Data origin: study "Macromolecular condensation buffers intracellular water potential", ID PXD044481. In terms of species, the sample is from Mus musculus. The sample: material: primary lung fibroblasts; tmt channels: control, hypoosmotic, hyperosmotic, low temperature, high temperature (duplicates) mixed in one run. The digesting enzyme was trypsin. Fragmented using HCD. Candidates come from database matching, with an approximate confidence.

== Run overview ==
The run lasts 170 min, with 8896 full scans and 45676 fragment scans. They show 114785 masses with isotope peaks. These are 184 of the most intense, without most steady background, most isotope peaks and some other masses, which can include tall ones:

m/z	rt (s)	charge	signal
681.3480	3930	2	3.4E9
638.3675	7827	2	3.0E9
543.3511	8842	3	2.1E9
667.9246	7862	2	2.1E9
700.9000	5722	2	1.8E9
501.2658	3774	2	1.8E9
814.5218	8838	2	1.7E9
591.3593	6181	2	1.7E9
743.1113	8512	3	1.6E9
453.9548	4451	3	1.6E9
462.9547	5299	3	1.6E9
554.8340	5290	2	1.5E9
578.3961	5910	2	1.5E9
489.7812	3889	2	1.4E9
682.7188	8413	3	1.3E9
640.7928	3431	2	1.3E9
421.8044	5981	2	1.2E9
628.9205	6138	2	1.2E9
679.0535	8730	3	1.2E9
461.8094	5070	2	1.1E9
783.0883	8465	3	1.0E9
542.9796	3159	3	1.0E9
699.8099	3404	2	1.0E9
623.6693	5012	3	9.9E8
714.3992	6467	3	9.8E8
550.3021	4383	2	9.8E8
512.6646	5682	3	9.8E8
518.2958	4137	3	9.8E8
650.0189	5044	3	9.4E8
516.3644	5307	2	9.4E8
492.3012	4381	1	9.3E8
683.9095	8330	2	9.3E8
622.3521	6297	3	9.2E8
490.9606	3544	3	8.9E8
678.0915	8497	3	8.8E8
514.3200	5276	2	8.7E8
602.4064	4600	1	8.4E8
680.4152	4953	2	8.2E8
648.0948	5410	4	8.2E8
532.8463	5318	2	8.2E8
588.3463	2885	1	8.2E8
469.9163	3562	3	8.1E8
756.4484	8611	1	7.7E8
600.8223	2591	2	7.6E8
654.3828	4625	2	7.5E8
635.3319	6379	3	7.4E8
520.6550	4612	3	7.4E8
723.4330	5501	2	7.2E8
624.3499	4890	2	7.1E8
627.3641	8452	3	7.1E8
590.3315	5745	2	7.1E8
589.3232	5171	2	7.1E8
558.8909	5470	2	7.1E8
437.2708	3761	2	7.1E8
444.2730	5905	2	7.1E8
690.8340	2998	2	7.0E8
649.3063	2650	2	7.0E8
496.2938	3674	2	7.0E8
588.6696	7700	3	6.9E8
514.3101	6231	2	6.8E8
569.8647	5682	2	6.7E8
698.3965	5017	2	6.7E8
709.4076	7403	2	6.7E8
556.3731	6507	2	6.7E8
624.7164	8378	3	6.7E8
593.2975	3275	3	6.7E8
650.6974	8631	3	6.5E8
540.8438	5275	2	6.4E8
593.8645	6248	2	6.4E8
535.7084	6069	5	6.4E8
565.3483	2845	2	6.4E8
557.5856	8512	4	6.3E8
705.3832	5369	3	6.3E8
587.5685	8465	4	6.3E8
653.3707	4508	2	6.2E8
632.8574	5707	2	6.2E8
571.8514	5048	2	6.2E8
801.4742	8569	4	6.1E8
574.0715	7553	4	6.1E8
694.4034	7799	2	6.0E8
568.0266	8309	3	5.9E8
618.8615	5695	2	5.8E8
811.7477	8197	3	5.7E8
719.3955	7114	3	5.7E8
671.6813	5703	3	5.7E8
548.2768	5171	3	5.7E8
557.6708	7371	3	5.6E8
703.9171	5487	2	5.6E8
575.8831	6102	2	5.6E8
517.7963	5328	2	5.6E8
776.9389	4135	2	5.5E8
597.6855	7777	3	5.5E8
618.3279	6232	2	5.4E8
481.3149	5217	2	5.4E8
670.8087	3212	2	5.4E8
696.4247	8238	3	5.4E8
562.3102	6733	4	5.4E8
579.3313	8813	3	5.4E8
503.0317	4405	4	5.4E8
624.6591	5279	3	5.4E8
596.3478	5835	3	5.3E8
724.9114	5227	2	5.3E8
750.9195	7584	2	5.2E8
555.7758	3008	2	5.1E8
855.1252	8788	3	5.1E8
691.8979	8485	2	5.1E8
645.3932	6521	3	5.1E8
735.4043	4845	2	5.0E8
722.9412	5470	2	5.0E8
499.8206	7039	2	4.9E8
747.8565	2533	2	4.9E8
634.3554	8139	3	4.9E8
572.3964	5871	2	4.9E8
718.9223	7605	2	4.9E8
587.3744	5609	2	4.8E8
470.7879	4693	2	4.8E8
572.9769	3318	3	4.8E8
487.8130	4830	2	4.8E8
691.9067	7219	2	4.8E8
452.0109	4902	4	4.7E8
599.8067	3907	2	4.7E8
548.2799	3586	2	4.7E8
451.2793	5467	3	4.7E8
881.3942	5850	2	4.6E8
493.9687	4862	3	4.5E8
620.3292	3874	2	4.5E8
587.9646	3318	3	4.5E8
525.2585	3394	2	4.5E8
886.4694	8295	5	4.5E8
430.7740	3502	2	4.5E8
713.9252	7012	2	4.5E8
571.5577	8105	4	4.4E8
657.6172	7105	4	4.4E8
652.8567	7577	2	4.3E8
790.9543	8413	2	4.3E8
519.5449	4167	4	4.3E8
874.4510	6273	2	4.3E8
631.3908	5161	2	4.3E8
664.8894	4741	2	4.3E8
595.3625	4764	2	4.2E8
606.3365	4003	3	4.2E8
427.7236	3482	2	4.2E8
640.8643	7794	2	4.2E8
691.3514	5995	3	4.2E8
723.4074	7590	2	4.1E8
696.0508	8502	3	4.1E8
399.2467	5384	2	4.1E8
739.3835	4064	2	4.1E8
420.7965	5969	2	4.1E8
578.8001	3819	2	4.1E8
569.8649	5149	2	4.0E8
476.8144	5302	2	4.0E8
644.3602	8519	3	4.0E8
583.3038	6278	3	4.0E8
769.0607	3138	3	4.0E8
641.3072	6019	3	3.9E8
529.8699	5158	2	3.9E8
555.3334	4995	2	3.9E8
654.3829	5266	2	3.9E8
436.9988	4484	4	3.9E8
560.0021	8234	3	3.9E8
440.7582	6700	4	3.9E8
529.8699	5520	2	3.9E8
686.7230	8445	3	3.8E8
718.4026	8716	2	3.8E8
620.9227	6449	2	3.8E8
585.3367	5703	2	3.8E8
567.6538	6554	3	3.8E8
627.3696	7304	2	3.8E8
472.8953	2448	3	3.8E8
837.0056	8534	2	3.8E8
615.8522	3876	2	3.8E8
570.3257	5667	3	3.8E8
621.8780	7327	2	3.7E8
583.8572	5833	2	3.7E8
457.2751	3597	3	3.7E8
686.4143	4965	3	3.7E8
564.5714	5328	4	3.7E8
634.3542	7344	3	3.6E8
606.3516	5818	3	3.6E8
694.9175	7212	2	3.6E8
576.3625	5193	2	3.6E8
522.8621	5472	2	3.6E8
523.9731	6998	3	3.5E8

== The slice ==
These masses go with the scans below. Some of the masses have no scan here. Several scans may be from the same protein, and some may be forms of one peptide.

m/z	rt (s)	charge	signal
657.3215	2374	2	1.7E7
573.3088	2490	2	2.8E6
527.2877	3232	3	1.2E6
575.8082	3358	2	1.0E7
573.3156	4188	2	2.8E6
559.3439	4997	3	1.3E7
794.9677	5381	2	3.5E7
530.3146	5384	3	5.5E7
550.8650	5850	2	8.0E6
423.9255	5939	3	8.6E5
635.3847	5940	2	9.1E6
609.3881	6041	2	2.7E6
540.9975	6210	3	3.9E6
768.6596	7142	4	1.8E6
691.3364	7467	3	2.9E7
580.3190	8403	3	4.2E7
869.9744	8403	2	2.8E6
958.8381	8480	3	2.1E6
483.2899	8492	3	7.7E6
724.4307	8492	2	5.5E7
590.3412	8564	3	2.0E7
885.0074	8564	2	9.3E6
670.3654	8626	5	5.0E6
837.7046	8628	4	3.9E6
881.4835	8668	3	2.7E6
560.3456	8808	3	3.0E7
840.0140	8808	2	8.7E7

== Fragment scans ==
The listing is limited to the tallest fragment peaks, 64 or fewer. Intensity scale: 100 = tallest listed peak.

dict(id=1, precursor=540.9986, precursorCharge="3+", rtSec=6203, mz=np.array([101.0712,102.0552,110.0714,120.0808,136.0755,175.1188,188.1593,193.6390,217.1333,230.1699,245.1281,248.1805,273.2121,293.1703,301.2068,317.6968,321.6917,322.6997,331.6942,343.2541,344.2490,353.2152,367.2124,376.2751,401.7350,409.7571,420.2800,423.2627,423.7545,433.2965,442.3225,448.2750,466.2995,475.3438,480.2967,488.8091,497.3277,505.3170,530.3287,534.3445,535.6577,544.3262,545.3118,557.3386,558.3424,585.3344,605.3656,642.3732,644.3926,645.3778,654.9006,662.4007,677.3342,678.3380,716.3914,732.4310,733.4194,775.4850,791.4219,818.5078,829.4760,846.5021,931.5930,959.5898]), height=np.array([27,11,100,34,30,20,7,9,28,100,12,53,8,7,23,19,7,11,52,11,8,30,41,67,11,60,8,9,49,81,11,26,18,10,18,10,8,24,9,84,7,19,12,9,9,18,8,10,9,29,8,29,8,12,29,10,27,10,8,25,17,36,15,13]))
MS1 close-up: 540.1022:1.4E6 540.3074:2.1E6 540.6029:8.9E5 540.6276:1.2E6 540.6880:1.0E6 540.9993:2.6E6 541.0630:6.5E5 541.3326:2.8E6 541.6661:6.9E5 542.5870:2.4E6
Proposed peptides:
1) [TMT6plex]-RFEALLQTGK[TMT6plex]: high
Fragment ions: 376.2751 is y1, 433.2965 is y2, 534.3445 is y3, 662.4007 is y4, 775.4850 is y5, 193.6390 is b1²⁺, 331.6942 is b3²⁺, 733.4194 is b4, 367.2124 is b4²⁺, 846.5021 is b5, 423.7545 is b5²⁺, 959.5898 is b6, 480.2967 is b6²⁺, 544.3262 is b7²⁺, 644.3926 is y4-H2O, 645.3778 is y4-NH3, 322.6997 is y4-H2O²⁺, 716.3914 is b4-NH3, 829.4760 is b5-NH3, 818.5078 is a5, 931.5930 is a6, 101.0712 is immonium Q, 102.0552 is immonium E, 120.0808 is immonium F, 230.1699 is cleaved tag

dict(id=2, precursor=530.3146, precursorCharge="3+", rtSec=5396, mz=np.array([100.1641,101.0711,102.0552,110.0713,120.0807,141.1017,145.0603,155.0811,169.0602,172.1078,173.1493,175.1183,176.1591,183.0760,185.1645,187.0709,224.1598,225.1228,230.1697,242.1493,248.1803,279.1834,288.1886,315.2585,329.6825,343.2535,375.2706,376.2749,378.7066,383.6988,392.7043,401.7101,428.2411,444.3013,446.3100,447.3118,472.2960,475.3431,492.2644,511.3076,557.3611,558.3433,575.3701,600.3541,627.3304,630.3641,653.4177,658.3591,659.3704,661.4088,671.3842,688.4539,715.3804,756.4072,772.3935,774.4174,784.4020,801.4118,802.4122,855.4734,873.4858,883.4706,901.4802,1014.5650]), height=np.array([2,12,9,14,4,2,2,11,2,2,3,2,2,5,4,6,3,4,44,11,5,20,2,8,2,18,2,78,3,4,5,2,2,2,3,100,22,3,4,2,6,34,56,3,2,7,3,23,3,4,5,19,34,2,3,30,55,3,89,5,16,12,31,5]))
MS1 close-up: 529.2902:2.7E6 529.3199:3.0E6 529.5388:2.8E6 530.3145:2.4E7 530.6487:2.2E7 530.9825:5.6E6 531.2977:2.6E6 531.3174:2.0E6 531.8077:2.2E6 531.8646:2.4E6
Proposed peptides:
1) [TMT6plex]-IEGEGSVLQAK[TMT6plex]: high
Fragment ions: 376.2749 is y1, 447.3118 is y2, 224.1598 is y2²⁺, 575.3701 is y3, 288.1886 is y3²⁺, 688.4539 is y4, 343.2535 is b1, 472.2960 is b2, 658.3591 is b4, 715.3804 is b5, 802.4122 is b6, 901.4802 is b7, 1014.5650 is b8, 557.3611 is y3-H2O, 558.3433 is y3-NH3, 511.3076 is b3-H2O, 784.4020 is b6-H2O, 883.4706 is b7-H2O, 315.2585 is a1, 444.3013 is a2, 630.3641 is a4, 774.4174 is a6, 873.4858 is a7, 145.0603 is int. GS, 169.0602 is int. EG-H2O, 187.0709 is int. EG, 242.1493 is int. LQ, 101.0711 is immonium Q, 102.0552 is immonium E, 230.1697 is cleaved tag

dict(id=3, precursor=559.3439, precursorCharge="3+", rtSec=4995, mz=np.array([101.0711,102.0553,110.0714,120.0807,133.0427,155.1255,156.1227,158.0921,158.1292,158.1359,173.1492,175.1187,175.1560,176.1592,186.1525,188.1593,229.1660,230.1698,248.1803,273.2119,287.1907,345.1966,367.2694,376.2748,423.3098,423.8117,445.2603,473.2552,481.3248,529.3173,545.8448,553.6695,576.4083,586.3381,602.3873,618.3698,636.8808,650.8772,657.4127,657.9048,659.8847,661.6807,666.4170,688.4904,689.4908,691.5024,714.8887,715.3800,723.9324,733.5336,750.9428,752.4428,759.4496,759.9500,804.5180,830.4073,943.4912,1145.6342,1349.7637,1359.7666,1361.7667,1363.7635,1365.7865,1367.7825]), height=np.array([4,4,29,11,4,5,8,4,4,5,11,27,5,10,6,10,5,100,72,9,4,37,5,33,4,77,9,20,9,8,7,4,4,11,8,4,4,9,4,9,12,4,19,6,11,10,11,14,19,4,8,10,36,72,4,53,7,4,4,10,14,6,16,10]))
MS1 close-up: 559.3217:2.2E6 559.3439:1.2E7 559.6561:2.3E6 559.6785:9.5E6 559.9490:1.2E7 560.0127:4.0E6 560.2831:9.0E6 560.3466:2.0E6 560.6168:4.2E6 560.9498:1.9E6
Proposed peptides:
1) [TMT6plex]-DQLEDLK[TMT6plex]K[TMT6plex]: high
Fragment ions: 376.2748 is y1, 733.5336 is y2, 367.2694 is y2²⁺, 423.8117 is y3²⁺, 481.3248 is y4²⁺, 545.8448 is y5²⁺, 602.3873 is y6²⁺, 666.4170 is y7²⁺, 345.1966 is b1, 473.2552 is b2, 586.3381 is b3, 715.3800 is b4, 830.4073 is b5, 943.4912 is b6, 650.8772 is b7²⁺, 657.4127 is y7-H2O²⁺, 657.9048 is y7-NH3²⁺, 445.2603 is a2, 553.6695 is parent-NH3³⁺, 101.0711 is immonium Q, 102.0553 is immonium E, 230.1698 is cleaved tag

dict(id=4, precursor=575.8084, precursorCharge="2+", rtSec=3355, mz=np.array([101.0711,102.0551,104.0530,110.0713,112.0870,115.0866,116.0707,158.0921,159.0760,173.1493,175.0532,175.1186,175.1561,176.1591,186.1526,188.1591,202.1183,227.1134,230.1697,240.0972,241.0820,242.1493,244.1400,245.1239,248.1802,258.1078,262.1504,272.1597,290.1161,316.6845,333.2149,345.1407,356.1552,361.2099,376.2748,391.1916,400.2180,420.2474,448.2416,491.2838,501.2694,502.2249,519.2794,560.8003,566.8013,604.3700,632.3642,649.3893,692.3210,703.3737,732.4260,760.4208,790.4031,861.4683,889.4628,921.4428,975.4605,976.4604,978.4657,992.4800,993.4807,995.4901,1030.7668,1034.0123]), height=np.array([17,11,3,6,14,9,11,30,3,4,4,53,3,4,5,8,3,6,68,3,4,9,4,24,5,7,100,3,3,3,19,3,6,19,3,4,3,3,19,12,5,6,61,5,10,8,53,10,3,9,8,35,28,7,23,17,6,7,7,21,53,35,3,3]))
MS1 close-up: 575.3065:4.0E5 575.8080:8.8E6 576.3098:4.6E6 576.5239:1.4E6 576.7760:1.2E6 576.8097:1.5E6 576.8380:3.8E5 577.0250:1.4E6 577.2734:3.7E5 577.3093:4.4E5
Proposed peptides:
1) [TMT6plex]-MSALQESR: high
Fragment ions: 175.1186 is y1, 262.1504 is y2, 391.1916 is y3, 703.3737 is y6, 790.4031 is y7, 361.2099 is b1, 448.2416 is b2, 519.2794 is b3, 632.3642 is b4, 760.4208 is b5, 889.4628 is b6, 158.0921 is y1-NH3, 244.1400 is y2-H2O, 245.1239 is y2-NH3, 502.2249 is y4-NH3, 501.2694 is b3-H2O, 333.2149 is a1, 420.2474 is a2, 491.2838 is a3, 604.3700 is a4, 732.4260 is a5, 861.4683 is a6, 566.8013 is parent-H2O²⁺, 159.0760 is int. SA, 240.0972 is int. QE-H2O, 242.1493 is int. LQ, 258.1078 is int. QE, 272.1597 is int. SAL, 345.1407 is int. QES, 400.2180 is int. SALQ, 101.0711 is immonium Q, 102.0551 is immonium E, 104.0530 is immonium M, 112.0870 is immonium R-NH3, 230.1697 is cleaved tag

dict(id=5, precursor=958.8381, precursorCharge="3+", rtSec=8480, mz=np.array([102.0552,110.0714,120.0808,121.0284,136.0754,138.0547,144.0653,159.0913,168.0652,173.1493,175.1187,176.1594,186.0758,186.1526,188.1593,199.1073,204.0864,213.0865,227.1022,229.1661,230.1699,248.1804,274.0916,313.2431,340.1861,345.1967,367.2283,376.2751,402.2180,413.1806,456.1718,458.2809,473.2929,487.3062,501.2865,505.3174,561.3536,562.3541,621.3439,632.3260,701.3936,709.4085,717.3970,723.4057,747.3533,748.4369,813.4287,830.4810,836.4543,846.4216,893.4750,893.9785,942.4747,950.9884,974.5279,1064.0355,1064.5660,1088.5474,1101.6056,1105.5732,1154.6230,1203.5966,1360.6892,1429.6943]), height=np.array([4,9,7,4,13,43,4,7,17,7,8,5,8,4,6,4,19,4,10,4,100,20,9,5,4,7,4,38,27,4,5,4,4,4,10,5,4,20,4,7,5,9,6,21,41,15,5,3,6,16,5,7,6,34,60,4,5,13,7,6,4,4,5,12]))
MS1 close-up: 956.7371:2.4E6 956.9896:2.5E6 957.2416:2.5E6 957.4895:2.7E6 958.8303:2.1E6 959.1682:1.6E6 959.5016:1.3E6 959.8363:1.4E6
Proposed peptides:
1) [TMT6plex]-GDVMDVIEK[TMT6plex]PENDPEWWK[TMT6plex]: high
Fragment ions: 376.2751 is y1, 562.3541 is y2, 748.4369 is y3, 974.5279 is y5, 1203.5966 is y7, 1429.6943 is y9, 893.9785 is y10²⁺, 1064.5660 is y13²⁺, 402.2180 is b2, 501.2865 is b3, 632.3260 is b4, 747.3533 is b5, 846.4216 is b6, 1088.5474 is b8, 723.4057 is b9²⁺, 836.4543 is b11²⁺, 893.4750 is b12²⁺, 950.9884 is b13²⁺, 1064.0355 is b15²⁺, 942.4747 is b13-NH3²⁺, 473.2929 is a3, 199.1073 is int. PE-CO, 213.0865 is int. DP, 227.1022 is int. PE, 413.1806 is int. PEW, 456.1718 is int. PEND, 487.3062 is int. EK[TMT6plex], 102.0552 is immonium E, 159.0913 is immonium W, 230.1699 is cleaved tag

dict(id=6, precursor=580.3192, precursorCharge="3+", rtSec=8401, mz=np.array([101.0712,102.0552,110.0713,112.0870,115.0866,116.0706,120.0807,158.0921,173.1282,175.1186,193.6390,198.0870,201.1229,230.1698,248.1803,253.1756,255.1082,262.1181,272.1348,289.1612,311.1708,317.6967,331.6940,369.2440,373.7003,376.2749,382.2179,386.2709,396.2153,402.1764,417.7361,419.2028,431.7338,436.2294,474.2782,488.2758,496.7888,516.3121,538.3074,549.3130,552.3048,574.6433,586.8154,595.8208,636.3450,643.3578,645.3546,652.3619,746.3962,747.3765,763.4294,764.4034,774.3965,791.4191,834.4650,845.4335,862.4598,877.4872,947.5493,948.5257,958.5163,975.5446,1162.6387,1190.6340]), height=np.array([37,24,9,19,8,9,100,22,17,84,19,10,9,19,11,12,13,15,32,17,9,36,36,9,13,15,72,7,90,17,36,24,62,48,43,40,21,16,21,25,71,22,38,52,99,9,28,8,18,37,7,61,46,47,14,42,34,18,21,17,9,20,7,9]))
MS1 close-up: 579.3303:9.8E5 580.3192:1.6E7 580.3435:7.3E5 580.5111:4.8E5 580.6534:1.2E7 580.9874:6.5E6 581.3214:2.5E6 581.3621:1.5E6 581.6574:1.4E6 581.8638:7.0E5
Proposed peptides:
1) [TMT6plex]-RFEEALQSIFNR: high
Fragment ions: 175.1186 is y1, 289.1612 is y2, 436.2294 is y3, 549.3130 is y4, 636.3450 is y5, 764.4034 is y6, 877.4872 is y7, 948.5257 is y8, 386.2709 is b1, 193.6390 is b1²⁺, 331.6940 is b3²⁺, 791.4191 is b4, 396.2153 is b4²⁺, 862.4598 is b5, 431.7338 is b5²⁺, 975.5446 is b6, 488.2758 is b6²⁺, 552.3048 is b7²⁺, 1190.6340 is b8, 595.8208 is b8²⁺, 652.3619 is b9²⁺, 158.0921 is y1-NH3, 272.1348 is y2-NH3, 419.2028 is y3-NH3, 746.3962 is y6-H2O, 747.3765 is y6-NH3, 373.7003 is y6-H2O²⁺, 516.3121 is b2-NH3, 645.3546 is b3-NH3, 774.3965 is b4-NH3, 845.4335 is b5-NH3, 958.5163 is b6-NH3, 586.8154 is b8-H2O²⁺, 643.3578 is b9-H2O²⁺, 763.4294 is a4, 834.4650 is a5, 947.5493 is a6, 1162.6387 is a8, 574.6433 is parent-NH3³⁺, 173.1282 is int. SI-CO, 201.1229 is int. SI, 262.1181 is int. FN, 101.0712 is immonium Q, 102.0552 is immonium E, 112.0870 is immonium R-NH3, 120.0807 is immonium F, 230.1698 is cleaved tag

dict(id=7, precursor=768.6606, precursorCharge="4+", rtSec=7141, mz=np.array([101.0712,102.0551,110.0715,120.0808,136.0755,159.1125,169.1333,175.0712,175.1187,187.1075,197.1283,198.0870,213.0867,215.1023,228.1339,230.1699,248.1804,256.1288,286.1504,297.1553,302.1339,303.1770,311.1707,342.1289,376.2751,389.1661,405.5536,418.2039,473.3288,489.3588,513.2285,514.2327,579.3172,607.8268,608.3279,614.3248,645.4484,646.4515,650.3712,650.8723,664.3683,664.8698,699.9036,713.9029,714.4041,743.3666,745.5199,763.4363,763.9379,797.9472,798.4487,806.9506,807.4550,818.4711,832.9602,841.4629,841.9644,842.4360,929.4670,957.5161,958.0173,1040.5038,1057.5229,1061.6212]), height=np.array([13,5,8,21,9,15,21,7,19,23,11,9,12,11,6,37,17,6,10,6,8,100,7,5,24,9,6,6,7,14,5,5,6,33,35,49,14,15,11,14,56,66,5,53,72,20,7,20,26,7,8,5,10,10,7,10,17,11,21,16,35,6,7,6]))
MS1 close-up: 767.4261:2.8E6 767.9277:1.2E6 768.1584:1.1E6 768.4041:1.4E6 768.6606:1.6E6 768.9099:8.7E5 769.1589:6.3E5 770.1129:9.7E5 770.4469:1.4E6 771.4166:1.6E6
Proposed peptides:
1) [TMT6plex]-DRAVFPQNGLVVSSVDVQSVEPVDQR with an M+2 precursor: high
Fragment ions: 175.1187 is y1, 303.1770 is y2, 418.2039 is y3, 614.3248 is y5, 743.3666 is y6, 842.4360 is y7, 929.4670 is y8, 1057.5229 is y9, 818.4711 is b5, 579.3172 is b8²⁺, 607.8268 is b9²⁺, 664.3683 is b10²⁺, 713.9029 is b11²⁺, 763.4363 is b12²⁺, 806.9506 is b13²⁺, 957.5161 is b16²⁺, 286.1504 is y2-NH3, 1040.5038 is y9-NH3, 797.9472 is b13-H2O²⁺, 841.4629 is b14-H2O²⁺, 159.1125 is int. VS-CO, 169.1333 is int. PV-CO, 175.0712 is int. SS, 187.1075 is int. VS, 197.1283 is int. PV, 215.1023 is int. VD, 228.1339 is int. VQ, 302.1339 is int. SVD, 389.1661 is int. SSVD, 101.0712 is immonium Q, 102.0551 is immonium E, 120.0808 is immonium F, 230.1699 is cleaved tag, 608.3279 is b9²⁺ M+1, 664.8698 is b10²⁺ M+1, 714.4041 is b11²⁺ M+1, 763.9379 is b12²⁺ M+1, 798.4487 is b13-H2O²⁺ M+1, 807.4550 is b13²⁺ M+1, 841.9644 is b14-H2O²⁺ M+1, 958.0173 is b16²⁺ M+1

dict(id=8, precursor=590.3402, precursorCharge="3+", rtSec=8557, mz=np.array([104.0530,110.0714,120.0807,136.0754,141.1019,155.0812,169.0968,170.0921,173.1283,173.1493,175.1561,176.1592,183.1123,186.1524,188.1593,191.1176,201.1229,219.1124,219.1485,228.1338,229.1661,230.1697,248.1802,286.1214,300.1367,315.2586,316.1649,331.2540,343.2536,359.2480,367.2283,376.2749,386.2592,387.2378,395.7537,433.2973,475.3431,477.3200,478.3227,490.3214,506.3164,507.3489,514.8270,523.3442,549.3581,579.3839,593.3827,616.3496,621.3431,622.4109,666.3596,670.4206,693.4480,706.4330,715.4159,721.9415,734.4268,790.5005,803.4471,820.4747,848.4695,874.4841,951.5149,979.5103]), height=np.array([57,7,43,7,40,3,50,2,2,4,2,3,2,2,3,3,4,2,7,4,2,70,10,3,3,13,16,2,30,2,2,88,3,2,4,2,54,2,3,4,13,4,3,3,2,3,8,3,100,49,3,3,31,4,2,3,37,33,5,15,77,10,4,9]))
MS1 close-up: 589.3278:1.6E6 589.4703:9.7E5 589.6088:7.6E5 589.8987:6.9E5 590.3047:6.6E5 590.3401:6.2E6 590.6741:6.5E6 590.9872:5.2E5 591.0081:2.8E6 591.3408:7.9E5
Proposed peptides:
1) [TMT6plex]-LYDLNMPAFVK[TMT6plex]: high
Fragment ions: 376.2749 is y1, 475.3431 is y2, 622.4109 is y3, 693.4480 is y4, 790.5005 is y5, 395.7537 is y5²⁺, 343.2536 is b1, 506.3164 is b2, 621.3431 is b3, 734.4268 is b4, 848.4695 is b5, 979.5103 is b6, 359.2480 is y1-NH3, 387.2378 is y5-NH3²⁺, 315.2586 is a1, 478.3227 is a2, 706.4330 is a4, 820.4747 is a5, 951.5149 is a6, 141.1019 is int. PA-CO, 169.0968 is int. PA, 191.1176 is int. AF-CO, 219.1124 is int. AF, 228.1338 is int. LN, 300.1367 is int. MPA, 316.1649 is int. PAF, 104.0530 is immonium M, 120.0807 is immonium F, 136.0754 is immonium Y, 230.1697 is cleaved tag

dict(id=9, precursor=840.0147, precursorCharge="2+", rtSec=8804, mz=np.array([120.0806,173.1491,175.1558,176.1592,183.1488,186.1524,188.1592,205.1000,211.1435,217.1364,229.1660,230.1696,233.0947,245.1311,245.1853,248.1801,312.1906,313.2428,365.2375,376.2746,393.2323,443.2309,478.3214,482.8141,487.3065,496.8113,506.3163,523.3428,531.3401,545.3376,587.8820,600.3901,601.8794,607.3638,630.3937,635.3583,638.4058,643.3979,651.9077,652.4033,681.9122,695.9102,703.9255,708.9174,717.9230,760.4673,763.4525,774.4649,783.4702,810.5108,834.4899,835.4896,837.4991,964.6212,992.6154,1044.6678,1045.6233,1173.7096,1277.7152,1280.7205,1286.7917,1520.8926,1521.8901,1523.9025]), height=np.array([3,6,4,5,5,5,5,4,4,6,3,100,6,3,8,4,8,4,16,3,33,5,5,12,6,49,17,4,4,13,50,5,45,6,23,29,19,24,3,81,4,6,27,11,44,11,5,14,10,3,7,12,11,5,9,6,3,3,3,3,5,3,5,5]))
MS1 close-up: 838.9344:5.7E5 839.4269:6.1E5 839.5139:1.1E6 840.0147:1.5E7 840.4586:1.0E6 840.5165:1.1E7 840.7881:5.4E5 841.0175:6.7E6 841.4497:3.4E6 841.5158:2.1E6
Proposed peptides:
1) [TMT6plex]-YLEK[TMT6plex]PITMLL: high
Fragment ions: 245.1853 is y2, 1044.6678 is y7, 1173.7096 is y8, 1286.7917 is y9, 393.2323 is b1, 506.3163 is b2, 635.3583 is b3, 992.6154 is b4, 545.3376 is b5²⁺, 601.8794 is b6²⁺, 652.4033 is b7²⁺, 717.9230 is b8²⁺, 774.4649 is b9²⁺, 643.3979 is b7-H2O²⁺, 708.9174 is b8-H2O²⁺, 365.2375 is a1, 478.3214 is a2, 607.3638 is a3, 964.6212 is a4, 183.1488 is int. PI-CO, 205.1000 is int. TM-CO, 211.1435 is int. PI, 217.1364 is int. ML-CO, 233.0947 is int. TM, 245.1311 is int. ML, 312.1906 is int. PIT, 443.2309 is int. PITM, 487.3065 is int. EK[TMT6plex], 600.3901 is int. LEK[TMT6plex], 230.1696 is cleaved tag

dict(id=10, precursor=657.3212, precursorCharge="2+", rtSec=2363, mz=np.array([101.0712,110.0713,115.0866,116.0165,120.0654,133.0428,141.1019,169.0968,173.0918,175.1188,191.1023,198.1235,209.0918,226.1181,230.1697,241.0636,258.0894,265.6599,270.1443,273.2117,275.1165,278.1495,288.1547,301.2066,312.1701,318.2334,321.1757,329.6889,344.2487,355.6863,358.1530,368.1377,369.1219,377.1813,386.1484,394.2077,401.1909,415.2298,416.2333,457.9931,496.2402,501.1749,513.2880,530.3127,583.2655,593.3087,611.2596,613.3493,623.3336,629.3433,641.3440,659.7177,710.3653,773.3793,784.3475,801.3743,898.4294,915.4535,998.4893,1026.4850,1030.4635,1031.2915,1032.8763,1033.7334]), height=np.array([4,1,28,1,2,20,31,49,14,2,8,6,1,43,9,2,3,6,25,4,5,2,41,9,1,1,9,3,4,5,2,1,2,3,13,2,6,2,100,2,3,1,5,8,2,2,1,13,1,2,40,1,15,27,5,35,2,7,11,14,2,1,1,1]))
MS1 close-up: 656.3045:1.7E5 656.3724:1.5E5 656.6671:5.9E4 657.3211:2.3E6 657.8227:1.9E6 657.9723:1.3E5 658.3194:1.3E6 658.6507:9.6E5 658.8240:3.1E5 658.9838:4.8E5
Proposed peptides: unidentified

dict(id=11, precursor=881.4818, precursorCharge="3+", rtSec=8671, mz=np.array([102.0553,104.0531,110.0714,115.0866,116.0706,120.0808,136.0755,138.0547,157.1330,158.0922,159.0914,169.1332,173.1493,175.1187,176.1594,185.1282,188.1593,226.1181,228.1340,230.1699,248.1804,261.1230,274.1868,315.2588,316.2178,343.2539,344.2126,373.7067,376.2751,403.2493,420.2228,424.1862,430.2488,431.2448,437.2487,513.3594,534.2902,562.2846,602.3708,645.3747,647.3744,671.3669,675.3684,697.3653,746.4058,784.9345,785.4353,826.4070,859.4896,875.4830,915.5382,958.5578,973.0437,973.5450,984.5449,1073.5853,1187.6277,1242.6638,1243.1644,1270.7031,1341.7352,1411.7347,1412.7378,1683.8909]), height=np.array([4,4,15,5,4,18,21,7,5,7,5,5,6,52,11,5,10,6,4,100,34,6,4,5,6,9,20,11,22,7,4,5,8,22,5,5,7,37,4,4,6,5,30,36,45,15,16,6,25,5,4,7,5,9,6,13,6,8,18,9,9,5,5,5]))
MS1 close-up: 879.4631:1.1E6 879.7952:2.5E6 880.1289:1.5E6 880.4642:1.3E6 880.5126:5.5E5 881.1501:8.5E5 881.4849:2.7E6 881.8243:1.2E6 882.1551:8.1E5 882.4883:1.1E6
Proposed peptides:
1) [TMT6plex]-NSMIALVDNLASK[TMT6plex]EPYYVR with an M+1 precursor: fairly high
Fragment ions: 175.1187 is y1, 274.1868 is y2, 437.2487 is y3, 697.3653 is y5, 826.4070 is y6, 1270.7031 is y8, 1341.7352 is y9, 671.3669 is y9²⁺, 784.9345 is y11²⁺, 1683.8909 is y12, 344.2126 is b1, 431.2448 is b2, 562.2846 is b3, 675.3684 is b4, 746.4058 is b5, 859.4896 is b6, 958.5578 is b7, 1073.5853 is b8, 1187.6277 is b9, 973.0437 is b14²⁺, 158.0922 is y1-NH3, 420.2228 is y3-NH3, 316.2178 is a1, 403.2493 is a2, 534.2902 is a3, 647.3744 is a4, 875.4830 is parent-NH3³⁺, 157.1330 is int. IA-CO, 185.1282 is int. IA, 228.1340 is int. NL, 261.1230 is int. PY, 424.1862 is int. PYY, 645.3747 is int. ASK[TMT6plex]E, 102.0553 is immonium E, 104.0531 is immonium M, 136.0755 is immonium Y, 230.1699 is cleaved tag, 785.4353 is y11²⁺ M+1, 973.5450 is b14²⁺ M+1

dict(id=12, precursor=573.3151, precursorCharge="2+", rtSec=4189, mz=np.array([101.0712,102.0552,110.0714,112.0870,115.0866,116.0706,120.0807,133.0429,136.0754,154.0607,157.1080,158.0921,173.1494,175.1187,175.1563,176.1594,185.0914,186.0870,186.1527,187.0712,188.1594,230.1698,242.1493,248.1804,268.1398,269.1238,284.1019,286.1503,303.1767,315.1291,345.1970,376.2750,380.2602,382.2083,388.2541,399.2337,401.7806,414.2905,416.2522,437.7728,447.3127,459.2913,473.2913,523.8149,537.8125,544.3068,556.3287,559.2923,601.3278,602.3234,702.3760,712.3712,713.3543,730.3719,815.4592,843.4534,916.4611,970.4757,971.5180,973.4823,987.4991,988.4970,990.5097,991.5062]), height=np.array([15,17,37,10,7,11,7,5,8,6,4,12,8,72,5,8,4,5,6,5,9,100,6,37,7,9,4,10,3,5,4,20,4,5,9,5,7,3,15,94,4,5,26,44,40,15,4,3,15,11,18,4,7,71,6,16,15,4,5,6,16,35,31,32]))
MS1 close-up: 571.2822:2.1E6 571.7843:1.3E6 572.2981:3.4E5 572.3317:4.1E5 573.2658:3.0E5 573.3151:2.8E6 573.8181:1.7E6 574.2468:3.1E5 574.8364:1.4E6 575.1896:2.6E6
Proposed peptides:
1) [TMT6plex]-WQGELQR: high
Fragment ions: 175.1187 is y1, 303.1767 is y2, 602.3234 is y5, 416.2522 is b1, 544.3068 is b2, 601.3278 is b3, 730.3719 is b4, 843.4534 is b5, 971.5180 is b6, 157.1080 is y1-H2O, 158.0921 is y1-NH3, 286.1503 is y2-NH3, 399.2337 is y3-NH3, 388.2541 is a1, 702.3760 is a4, 815.4592 is a5, 315.1291 is int. QGE, 101.0712 is immonium Q, 102.0552 is immonium E, 112.0870 is immonium R-NH3, 230.1698 is cleaved tag

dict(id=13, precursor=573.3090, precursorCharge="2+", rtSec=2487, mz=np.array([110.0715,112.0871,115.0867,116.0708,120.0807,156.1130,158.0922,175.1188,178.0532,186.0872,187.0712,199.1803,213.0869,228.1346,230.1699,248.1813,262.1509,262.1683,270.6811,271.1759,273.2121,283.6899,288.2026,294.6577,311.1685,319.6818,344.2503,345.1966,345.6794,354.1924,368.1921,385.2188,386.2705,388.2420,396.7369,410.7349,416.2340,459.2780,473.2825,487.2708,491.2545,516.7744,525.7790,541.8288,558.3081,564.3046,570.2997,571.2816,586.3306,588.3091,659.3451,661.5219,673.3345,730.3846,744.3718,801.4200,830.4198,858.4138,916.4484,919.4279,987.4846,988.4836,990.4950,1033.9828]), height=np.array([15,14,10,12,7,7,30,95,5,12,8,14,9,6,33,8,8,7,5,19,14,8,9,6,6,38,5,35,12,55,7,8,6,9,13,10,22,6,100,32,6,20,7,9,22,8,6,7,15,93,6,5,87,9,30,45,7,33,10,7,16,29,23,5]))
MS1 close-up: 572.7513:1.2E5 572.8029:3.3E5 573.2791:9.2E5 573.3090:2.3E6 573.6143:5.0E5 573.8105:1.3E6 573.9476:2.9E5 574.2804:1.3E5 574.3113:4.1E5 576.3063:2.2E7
Proposed peptides:
1) [TMT6plex]-DAAADANLR: high
Fragment ions: 175.1188 is y1, 288.2026 is y2, 473.2825 is y4, 588.3091 is y5, 294.6577 is y5²⁺, 659.3451 is y6, 730.3846 is y7, 801.4200 is y8, 345.1966 is b1, 416.2340 is b2, 487.2708 is b3, 558.3081 is b4, 673.3345 is b5, 744.3718 is b6, 858.4138 is b7, 158.0922 is y1-NH3, 271.1759 is y2-NH3, 385.2188 is y3-NH3, 570.2997 is y5-H2O, 571.2816 is y5-NH3, 388.2420 is a2, 459.2780 is a3, 830.4198 is a7, 564.3046 is parent-H2O²⁺, 186.0872 is int. AN, 187.0712 is int. AD, 228.1346 is int. NL, 112.0871 is immonium R-NH3, 230.1699 is cleaved tag

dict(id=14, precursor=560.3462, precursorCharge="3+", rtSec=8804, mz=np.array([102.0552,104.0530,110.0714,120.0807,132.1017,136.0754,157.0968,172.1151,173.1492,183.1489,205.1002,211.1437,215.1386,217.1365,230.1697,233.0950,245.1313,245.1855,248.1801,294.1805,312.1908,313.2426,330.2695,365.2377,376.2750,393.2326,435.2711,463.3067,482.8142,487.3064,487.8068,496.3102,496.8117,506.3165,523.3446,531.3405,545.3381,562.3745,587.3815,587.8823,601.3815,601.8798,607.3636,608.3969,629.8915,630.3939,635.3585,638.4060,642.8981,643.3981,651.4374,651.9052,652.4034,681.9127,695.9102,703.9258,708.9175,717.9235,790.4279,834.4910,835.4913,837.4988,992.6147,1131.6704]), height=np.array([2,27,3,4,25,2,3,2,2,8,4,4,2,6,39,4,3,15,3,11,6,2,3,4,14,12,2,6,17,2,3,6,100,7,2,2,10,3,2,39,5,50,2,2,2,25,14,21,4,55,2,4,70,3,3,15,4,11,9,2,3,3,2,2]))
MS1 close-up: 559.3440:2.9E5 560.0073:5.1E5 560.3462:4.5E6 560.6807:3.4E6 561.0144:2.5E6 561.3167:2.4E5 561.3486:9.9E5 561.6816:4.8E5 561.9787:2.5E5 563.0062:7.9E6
Same neutral mass as scan 9, at another charge and at about the same time. Shared peaks include scan 9's b2, b3, b4, b5²⁺, b6²⁺, b7²⁺, b8²⁺ and y2.
Proposed peptides:
1) [TMT6plex]-YLEK[TMT6plex]PITMLL: high
Fragment ions: 132.1017 is y1, 245.1855 is y2, 393.2326 is b1, 506.3165 is b2, 635.3585 is b3, 992.6147 is b4, 496.8117 is b4²⁺, 545.3381 is b5²⁺, 601.8798 is b6²⁺, 652.4034 is b7²⁺, 717.9235 is b8²⁺, 487.8068 is b4-H2O²⁺, 643.3981 is b7-H2O²⁺, 708.9175 is b8-H2O²⁺, 365.2377 is a1, 607.3636 is a3, 183.1489 is int. PI-CO, 205.1002 is int. TM-CO, 211.1437 is int. PI, 215.1386 is int. IT, 217.1365 is int. ML-CO, 233.0950 is int. TM, 245.1313 is int. ML, 294.1805 is int. PIT-H2O, 312.1908 is int. PIT, 487.3064 is int. EK[TMT6plex], 102.0552 is immonium E, 104.0530 is immonium M, 136.0754 is immonium Y, 230.1697 is cleaved tag

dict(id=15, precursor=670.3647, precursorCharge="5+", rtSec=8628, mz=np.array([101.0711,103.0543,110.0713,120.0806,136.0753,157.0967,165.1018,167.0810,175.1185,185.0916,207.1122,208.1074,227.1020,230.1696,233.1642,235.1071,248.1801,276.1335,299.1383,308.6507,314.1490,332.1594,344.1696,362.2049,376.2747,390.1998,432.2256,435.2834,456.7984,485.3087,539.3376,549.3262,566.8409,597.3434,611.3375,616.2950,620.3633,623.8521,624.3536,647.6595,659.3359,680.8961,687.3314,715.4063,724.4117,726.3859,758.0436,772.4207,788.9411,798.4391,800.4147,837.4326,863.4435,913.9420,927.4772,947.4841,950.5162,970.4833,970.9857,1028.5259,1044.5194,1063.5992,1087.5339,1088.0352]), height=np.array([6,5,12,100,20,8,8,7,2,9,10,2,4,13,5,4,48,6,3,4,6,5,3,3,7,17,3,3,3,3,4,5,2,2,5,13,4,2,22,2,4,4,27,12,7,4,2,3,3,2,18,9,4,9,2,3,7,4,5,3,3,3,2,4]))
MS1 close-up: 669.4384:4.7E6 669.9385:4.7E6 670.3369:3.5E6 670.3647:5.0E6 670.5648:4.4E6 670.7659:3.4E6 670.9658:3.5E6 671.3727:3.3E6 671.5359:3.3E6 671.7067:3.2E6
Proposed peptides:
1) [TMT6plex]-K[TMT6plex]PVEGYDISFLITNFHTEQMYK[TMT6plex]: high
Fragment ions: 376.2747 is y1, 539.3376 is y2, 798.4391 is y4, 927.4772 is y5, 1028.5259 is y6, 456.7984 is b4²⁺, 485.3087 is b5²⁺, 566.8409 is b6²⁺, 624.3536 is b7²⁺, 680.8961 is b8²⁺, 724.4117 is b9²⁺, 715.4063 is b9-H2O²⁺, 788.9411 is b10-H2O²⁺, 101.0711 is immonium Q, 110.0713 is immonium H, 120.0806 is immonium F, 136.0753 is immonium Y, 230.1696 is cleaved tag

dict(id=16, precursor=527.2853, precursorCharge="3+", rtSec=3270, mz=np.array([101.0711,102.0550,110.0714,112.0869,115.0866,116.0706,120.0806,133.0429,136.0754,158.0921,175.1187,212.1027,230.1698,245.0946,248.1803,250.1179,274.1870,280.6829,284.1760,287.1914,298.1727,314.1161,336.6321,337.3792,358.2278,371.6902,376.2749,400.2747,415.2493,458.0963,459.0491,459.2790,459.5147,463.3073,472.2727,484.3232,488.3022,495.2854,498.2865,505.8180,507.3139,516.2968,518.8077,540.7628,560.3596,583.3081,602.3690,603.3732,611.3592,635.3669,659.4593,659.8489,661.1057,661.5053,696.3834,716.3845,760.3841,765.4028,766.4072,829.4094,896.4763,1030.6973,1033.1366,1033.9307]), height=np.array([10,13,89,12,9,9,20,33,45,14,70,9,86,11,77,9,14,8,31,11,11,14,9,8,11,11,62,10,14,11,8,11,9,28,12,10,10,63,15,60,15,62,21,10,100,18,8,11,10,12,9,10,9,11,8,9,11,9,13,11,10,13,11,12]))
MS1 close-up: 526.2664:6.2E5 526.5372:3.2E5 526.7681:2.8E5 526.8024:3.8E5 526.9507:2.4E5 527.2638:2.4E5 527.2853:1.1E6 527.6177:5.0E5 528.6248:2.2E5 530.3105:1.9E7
Proposed peptides:
1) [TMT6plex]-QGTPM[Oxidation]C[Carbamidomethyl]VPSK[TMT6plex] with an M+1 precursor: fairly high
2) [TMT6plex]-QGTP[Oxidation]MC[Carbamidomethyl]VPSK[TMT6plex] with an M+1 precursor: very low
Fragment ions (top candidate): 376.2749 is y1, 463.3073 is y2, 560.3596 is y3, 280.6829 is y3²⁺, 358.2278 is b1, 415.2493 is b2, 516.2968 is b3, 760.3841 is b5, 498.2865 is b3-H2O, 696.3834 is b5-CH4SO, 488.3022 is a3, 101.0711 is immonium Q, 133.0429 is immonium C(cam), 230.1698 is cleaved tag

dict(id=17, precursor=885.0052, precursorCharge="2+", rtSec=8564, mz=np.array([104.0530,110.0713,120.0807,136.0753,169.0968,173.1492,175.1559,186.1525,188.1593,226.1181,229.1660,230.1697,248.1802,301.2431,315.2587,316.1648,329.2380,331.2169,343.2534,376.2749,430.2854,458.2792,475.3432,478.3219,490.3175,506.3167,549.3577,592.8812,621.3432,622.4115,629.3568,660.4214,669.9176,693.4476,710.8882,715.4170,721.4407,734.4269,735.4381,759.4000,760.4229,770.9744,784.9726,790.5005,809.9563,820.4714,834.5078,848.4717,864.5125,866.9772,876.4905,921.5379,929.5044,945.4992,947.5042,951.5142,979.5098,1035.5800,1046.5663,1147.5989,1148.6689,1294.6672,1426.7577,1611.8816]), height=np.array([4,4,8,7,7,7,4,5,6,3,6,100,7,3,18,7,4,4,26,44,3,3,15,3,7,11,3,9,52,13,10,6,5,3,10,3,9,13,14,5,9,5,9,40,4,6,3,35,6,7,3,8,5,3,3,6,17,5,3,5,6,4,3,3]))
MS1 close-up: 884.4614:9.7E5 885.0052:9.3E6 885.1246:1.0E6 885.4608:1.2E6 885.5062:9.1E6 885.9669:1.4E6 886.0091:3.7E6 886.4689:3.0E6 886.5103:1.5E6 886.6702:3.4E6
Same neutral mass as scan 8, at another charge and at about the same time. The peaks in common include scan 8's b4, b5, b6, y1, y2, y3, y4 and y5.
Proposed peptides:
1) [TMT6plex]-LYDLNMPAFVK[TMT6plex]: high
Fragment ions: 376.2749 is y1, 475.3432 is y2, 622.4115 is y3, 693.4476 is y4, 790.5005 is y5, 921.5379 is y6, 1035.5800 is y7, 1148.6689 is y8, 1426.7577 is y10, 343.2534 is b1, 506.3167 is b2, 621.3432 is b3, 734.4269 is b4, 848.4717 is b5, 979.5098 is b6, 1147.5989 is b8, 1294.6672 is b9, 315.2587 is a1, 478.3219 is a2, 820.4714 is a5, 951.5142 is a6, 876.4905 is parent-NH3²⁺, 169.0968 is int. PA, 316.1648 is int. PAF, 104.0530 is immonium M, 120.0807 is immonium F, 136.0753 is immonium Y, 230.1697 is cleaved tag

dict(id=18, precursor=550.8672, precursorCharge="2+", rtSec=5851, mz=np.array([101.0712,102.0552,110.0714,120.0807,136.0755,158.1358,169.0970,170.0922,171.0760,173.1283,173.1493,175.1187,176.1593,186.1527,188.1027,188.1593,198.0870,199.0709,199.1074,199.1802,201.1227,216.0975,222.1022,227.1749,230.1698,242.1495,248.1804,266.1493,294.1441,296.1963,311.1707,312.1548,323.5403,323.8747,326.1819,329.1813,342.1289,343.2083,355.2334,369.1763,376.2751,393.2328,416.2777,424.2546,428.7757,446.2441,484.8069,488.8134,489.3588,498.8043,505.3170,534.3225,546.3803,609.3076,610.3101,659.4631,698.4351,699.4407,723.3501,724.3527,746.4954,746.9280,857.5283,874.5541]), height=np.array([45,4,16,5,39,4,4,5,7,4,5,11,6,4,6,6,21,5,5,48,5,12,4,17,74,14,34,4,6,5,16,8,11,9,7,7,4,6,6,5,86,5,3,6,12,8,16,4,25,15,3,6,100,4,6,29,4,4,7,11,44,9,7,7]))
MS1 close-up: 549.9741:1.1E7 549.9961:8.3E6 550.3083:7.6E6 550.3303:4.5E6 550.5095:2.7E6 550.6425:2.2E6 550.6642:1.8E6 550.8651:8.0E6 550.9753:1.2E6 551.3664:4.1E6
Proposed peptides:
1) LLQSLGLK[TMT6plex]: high
Fragment ions: 376.2751 is y1, 489.3588 is y2, 546.3803 is y3, 659.4631 is y4, 746.4954 is y5, 874.5541 is y6, 227.1749 is b2, 355.2334 is b3, 857.5283 is y6-NH3, 428.7757 is y6-H2O²⁺, 424.2546 is b4-H2O, 199.1802 is a2, 173.1283 is int. SL-CO, 188.1027 is int. QS-CO, 198.0870 is int. QS-H2O, 201.1227 is int. SL, 216.0975 is int. QS, 242.1495 is int. LQ, 311.1707 is int. LQS-H2O, 329.1813 is int. LQS, 101.0712 is immonium Q, 230.1698 is cleaved tag

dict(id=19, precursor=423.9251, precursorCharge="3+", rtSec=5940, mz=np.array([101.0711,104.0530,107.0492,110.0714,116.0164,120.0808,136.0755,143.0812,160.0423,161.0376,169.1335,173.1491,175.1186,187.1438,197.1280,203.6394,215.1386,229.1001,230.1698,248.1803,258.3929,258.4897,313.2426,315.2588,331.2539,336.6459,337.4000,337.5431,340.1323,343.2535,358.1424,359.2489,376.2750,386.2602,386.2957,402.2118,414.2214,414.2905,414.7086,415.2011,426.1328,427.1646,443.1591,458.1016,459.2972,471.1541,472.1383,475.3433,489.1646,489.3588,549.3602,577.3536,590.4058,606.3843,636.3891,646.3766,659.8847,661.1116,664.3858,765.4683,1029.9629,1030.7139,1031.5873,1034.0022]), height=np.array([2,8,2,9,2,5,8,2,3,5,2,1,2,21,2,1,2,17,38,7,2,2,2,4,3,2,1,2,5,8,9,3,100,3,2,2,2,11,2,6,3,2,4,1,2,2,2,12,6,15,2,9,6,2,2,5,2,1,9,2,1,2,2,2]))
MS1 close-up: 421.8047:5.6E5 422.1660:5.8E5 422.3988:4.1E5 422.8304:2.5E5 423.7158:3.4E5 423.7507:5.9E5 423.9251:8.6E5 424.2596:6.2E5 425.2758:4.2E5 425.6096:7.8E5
Proposed peptides:
1) [TMT6plex]-IAYSMVK[TMT6plex]: high
Fragment ions: 376.2750 is y1, 475.3433 is y2, 606.3843 is y3, 343.2535 is b1, 414.2905 is b2, 577.3536 is b3, 664.3858 is b4, 359.2489 is y1-NH3, 646.3766 is b4-H2O, 315.2588 is a1, 386.2957 is a2, 549.3602 is a3, 636.3891 is a4, 104.0530 is immonium M, 136.0755 is immonium Y, 230.1698 is cleaved tag

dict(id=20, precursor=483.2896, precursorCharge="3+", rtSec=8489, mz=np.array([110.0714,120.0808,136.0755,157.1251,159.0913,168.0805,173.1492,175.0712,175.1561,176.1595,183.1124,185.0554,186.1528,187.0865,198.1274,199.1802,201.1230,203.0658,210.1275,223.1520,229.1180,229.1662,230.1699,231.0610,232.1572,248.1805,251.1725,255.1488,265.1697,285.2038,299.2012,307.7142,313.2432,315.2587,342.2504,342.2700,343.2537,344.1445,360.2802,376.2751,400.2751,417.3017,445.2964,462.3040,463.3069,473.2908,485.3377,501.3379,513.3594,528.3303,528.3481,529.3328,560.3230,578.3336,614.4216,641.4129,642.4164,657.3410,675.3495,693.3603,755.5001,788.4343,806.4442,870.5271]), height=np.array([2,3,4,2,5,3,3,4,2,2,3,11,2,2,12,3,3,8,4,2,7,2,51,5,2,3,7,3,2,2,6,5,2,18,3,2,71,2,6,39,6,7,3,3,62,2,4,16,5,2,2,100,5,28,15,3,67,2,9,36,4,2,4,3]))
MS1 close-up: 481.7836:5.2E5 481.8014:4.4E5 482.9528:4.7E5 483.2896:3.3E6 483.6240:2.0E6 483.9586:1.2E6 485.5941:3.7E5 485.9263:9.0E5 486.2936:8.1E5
Proposed peptides:
1) [TMT6plex]-LWLLDDSK[TMT6plex]: high
Fragment ions: 376.2751 is y1, 463.3069 is y2, 232.1572 is y2²⁺, 578.3336 is y3, 693.3603 is y4, 806.4442 is y5, 343.2537 is b1, 529.3328 is b2, 642.4164 is b3, 755.5001 is b4, 870.5271 is b5, 445.2964 is y2-H2O, 223.1520 is y2-H2O²⁺, 560.3230 is y3-H2O, 675.3495 is y4-H2O, 788.4343 is y5-H2O, 315.2587 is a1, 501.3379 is a2, 614.4216 is a3, 175.0712 is int. DS-CO, 185.0554 is int. DS-H2O, 201.1230 is int. LD-CO, 203.0658 is int. DS, 229.1180 is int. LD, 231.0610 is int. DD, 344.1445 is int. LDD, 159.0913 is immonium W, 230.1699 is cleaved tag

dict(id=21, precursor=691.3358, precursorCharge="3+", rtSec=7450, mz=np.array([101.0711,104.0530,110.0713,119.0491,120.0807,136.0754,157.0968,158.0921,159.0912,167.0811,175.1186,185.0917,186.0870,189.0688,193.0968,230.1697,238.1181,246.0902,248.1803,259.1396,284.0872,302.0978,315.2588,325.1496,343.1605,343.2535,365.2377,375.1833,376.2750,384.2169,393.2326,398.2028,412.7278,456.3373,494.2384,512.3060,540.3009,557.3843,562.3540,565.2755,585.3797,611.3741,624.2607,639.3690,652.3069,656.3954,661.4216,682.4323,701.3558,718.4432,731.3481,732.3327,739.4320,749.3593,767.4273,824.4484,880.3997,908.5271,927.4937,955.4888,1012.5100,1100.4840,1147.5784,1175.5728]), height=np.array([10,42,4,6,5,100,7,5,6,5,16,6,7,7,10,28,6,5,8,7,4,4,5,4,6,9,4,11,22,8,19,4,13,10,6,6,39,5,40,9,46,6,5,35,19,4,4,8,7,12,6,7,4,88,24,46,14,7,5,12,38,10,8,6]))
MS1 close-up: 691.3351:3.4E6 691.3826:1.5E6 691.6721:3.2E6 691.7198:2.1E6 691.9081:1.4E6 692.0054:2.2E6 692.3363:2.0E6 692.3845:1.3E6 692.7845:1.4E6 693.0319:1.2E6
Proposed peptides:
1) [TMT6plex]-YQDEADQNALRMMTR with an M+1 precursor: very low
Fragment ions: 175.1186 is y1, 393.2326 is b1, 158.0921 is y1-NH3, 259.1396 is y2-NH3, 365.2377 is a1, 101.0711 is immonium Q, 104.0530 is immonium M, 136.0754 is immonium Y, 230.1697 is cleaved tag

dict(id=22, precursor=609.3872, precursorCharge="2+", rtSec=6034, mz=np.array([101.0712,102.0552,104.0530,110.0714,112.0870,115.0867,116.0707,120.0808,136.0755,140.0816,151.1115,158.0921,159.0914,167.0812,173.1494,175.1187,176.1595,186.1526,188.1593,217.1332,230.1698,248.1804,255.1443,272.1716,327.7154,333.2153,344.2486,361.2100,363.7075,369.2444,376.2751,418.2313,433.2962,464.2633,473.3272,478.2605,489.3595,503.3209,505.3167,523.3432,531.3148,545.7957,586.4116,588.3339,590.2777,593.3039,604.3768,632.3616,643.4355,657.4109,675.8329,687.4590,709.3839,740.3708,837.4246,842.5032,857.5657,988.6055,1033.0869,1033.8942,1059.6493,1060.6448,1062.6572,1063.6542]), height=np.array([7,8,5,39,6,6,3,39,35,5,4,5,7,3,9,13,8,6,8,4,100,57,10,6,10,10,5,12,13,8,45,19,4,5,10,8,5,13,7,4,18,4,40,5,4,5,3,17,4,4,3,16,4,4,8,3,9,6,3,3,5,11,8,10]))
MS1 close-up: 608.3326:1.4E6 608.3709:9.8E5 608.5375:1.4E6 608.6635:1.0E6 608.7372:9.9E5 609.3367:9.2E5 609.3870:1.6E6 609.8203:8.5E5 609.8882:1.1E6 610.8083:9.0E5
Proposed peptides:
1) [TMT6plex]-MGITPLK[TMT6plex]: high
Fragment ions: 376.2751 is y1, 489.3595 is y2, 586.4116 is y3, 687.4590 is y4, 857.5657 is y6, 361.2100 is b1, 418.2313 is b2, 531.3148 is b3, 632.3616 is b4, 842.5032 is b6, 333.2153 is a1, 503.3209 is a3, 104.0530 is immonium M, 230.1698 is cleaved tag

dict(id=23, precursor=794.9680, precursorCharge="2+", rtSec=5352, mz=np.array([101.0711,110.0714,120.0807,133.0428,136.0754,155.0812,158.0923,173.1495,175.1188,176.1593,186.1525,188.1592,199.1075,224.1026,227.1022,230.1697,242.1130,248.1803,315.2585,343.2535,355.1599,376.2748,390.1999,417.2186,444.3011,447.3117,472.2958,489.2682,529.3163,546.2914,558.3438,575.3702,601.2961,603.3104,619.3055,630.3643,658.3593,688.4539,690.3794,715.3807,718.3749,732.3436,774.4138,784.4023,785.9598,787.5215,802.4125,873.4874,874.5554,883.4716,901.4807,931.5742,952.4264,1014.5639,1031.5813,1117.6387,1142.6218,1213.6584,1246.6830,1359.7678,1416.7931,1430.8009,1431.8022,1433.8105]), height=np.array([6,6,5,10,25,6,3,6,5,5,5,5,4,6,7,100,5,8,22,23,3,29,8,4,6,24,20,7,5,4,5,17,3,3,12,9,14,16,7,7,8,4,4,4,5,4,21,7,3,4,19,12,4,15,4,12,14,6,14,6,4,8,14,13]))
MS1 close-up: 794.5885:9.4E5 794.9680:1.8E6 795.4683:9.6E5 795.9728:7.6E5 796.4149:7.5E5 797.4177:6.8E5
Same neutral mass as scan 2, at another charge. The peaks in common include that scan's b5, b6, b7, b8, y1, y2, y3 and y4.
Proposed peptides:
1) [TMT6plex]-IEGEGSVLQAK[TMT6plex]: high
Fragment ions: 376.2748 is y1, 447.3117 is y2, 575.3702 is y3, 688.4539 is y4, 787.5215 is y5, 874.5554 is y6, 931.5742 is y7, 1117.6387 is y9, 1246.6830 is y10, 343.2535 is b1, 472.2958 is b2, 529.3163 is b3, 658.3593 is b4, 715.3807 is b5, 802.4125 is b6, 901.4807 is b7, 1014.5639 is b8, 1142.6218 is b9, 1213.6584 is b10, 558.3438 is y3-NH3, 784.4023 is b6-H2O, 883.4716 is b7-H2O, 315.2585 is a1, 444.3011 is a2, 630.3643 is a4, 774.4138 is a6, 873.4874 is a7, 785.9598 is parent-H2O²⁺, 101.0711 is immonium Q, 230.1697 is cleaved tag

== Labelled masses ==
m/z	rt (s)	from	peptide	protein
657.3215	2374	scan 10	no label	-
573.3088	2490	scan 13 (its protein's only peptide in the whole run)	[TMT6plex]-DAAADANLR	Heatr5a (rests on one peptide)
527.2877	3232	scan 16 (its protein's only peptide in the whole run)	[TMT6plex]-QGTPM[Oxidation]C[Carbamidomethyl]VPSK[TMT6plex] with an M+1 precursor (site uncertain)	Eif5b (rests on one peptide)
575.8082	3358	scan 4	[TMT6plex]-MSALQESR	Dtna (or a close relative)
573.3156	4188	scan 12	[TMT6plex]-WQGELQR	Gtf3c1
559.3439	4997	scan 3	[TMT6plex]-DQLEDLK[TMT6plex]K[TMT6plex]	Rock2
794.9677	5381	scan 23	[TMT6plex]-IEGEGSVLQAK[TMT6plex]	Mvp
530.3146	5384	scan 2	[TMT6plex]-IEGEGSVLQAK[TMT6plex]	Mvp
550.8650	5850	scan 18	LLQSLGLK[TMT6plex]	Mvp
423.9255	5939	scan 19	[TMT6plex]-IAYSMVK[TMT6plex]	Spg7
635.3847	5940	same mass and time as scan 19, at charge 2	[TMT6plex]-IAYSMVK[TMT6plex]	Spg7
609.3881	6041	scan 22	[TMT6plex]-MGITPLK[TMT6plex]	Gtf3c1
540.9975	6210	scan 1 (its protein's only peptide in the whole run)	[TMT6plex]-RFEALLQTGK[TMT6plex]	Irak4 (rests on one peptide)
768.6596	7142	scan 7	[TMT6plex]-DRAVFPQNGLVVSSVDVQSVEPVDQR with an M+2 precursor	Mvp
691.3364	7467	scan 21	[TMT6plex]-YQDEADQNALRMMTR with an M+1 precursor (only a guess)	Gtf3c1, if the peptide is right
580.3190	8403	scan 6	[TMT6plex]-RFEEALQSIFNR	Myo1d
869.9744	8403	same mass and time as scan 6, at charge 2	[TMT6plex]-RFEEALQSIFNR	Myo1d
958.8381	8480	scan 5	[TMT6plex]-GDVMDVIEK[TMT6plex]PENDPEWWK[TMT6plex]	Nck1
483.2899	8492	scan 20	[TMT6plex]-LWLLDDSK[TMT6plex]	Nck1 (or a close relative)
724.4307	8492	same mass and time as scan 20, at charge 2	[TMT6plex]-LWLLDDSK[TMT6plex]	Nck1 (or a close relative)
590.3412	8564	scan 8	[TMT6plex]-LYDLNMPAFVK[TMT6plex]	Nck1
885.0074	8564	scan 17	[TMT6plex]-LYDLNMPAFVK[TMT6plex]	Nck1
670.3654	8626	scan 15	[TMT6plex]-K[TMT6plex]PVEGYDISFLITNFHTEQMYK[TMT6plex]	Arpc4
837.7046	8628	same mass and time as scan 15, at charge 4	[TMT6plex]-K[TMT6plex]PVEGYDISFLITNFHTEQMYK[TMT6plex]	Arpc4
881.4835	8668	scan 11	[TMT6plex]-NSMIALVDNLASK[TMT6plex]EPYYVR with an M+1 precursor	Myo1d
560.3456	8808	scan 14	[TMT6plex]-YLEK[TMT6plex]PITMLL	Dlat
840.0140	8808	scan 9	[TMT6plex]-YLEK[TMT6plex]PITMLL	Dlat

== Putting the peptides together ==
- Scans 2, 7, 18 and 23: 3 peptides of Major vault protein (Mvp, Q9EQK5). These scans cover residues 624-649, 735-745 and 821-828 of its 861 residues.
- Scans 5, 8, 17 and 20: 3 peptides of SH2/SH3 adapter protein Nck1 (Nck1, Q99M51). These scans cover residues 29-36, 104-114 and 214-231 of its 377 residues. 1 of the peptides could also come from a close relative.
- Scans 6 and 11: 2 peptides of Unconventional myosin-Id (Myo1d, Q5SYD0). These scans cover residues 570-588 and 771-782 of its 1006 residues.
- Scans 12 and 22: 2 peptides of General transcription factor 3C polypeptide 1 (Gtf3c1, Q8K284). These scans cover residues 189-195 and 771-777 of its 2101 residues. Scan 21 may belong here too.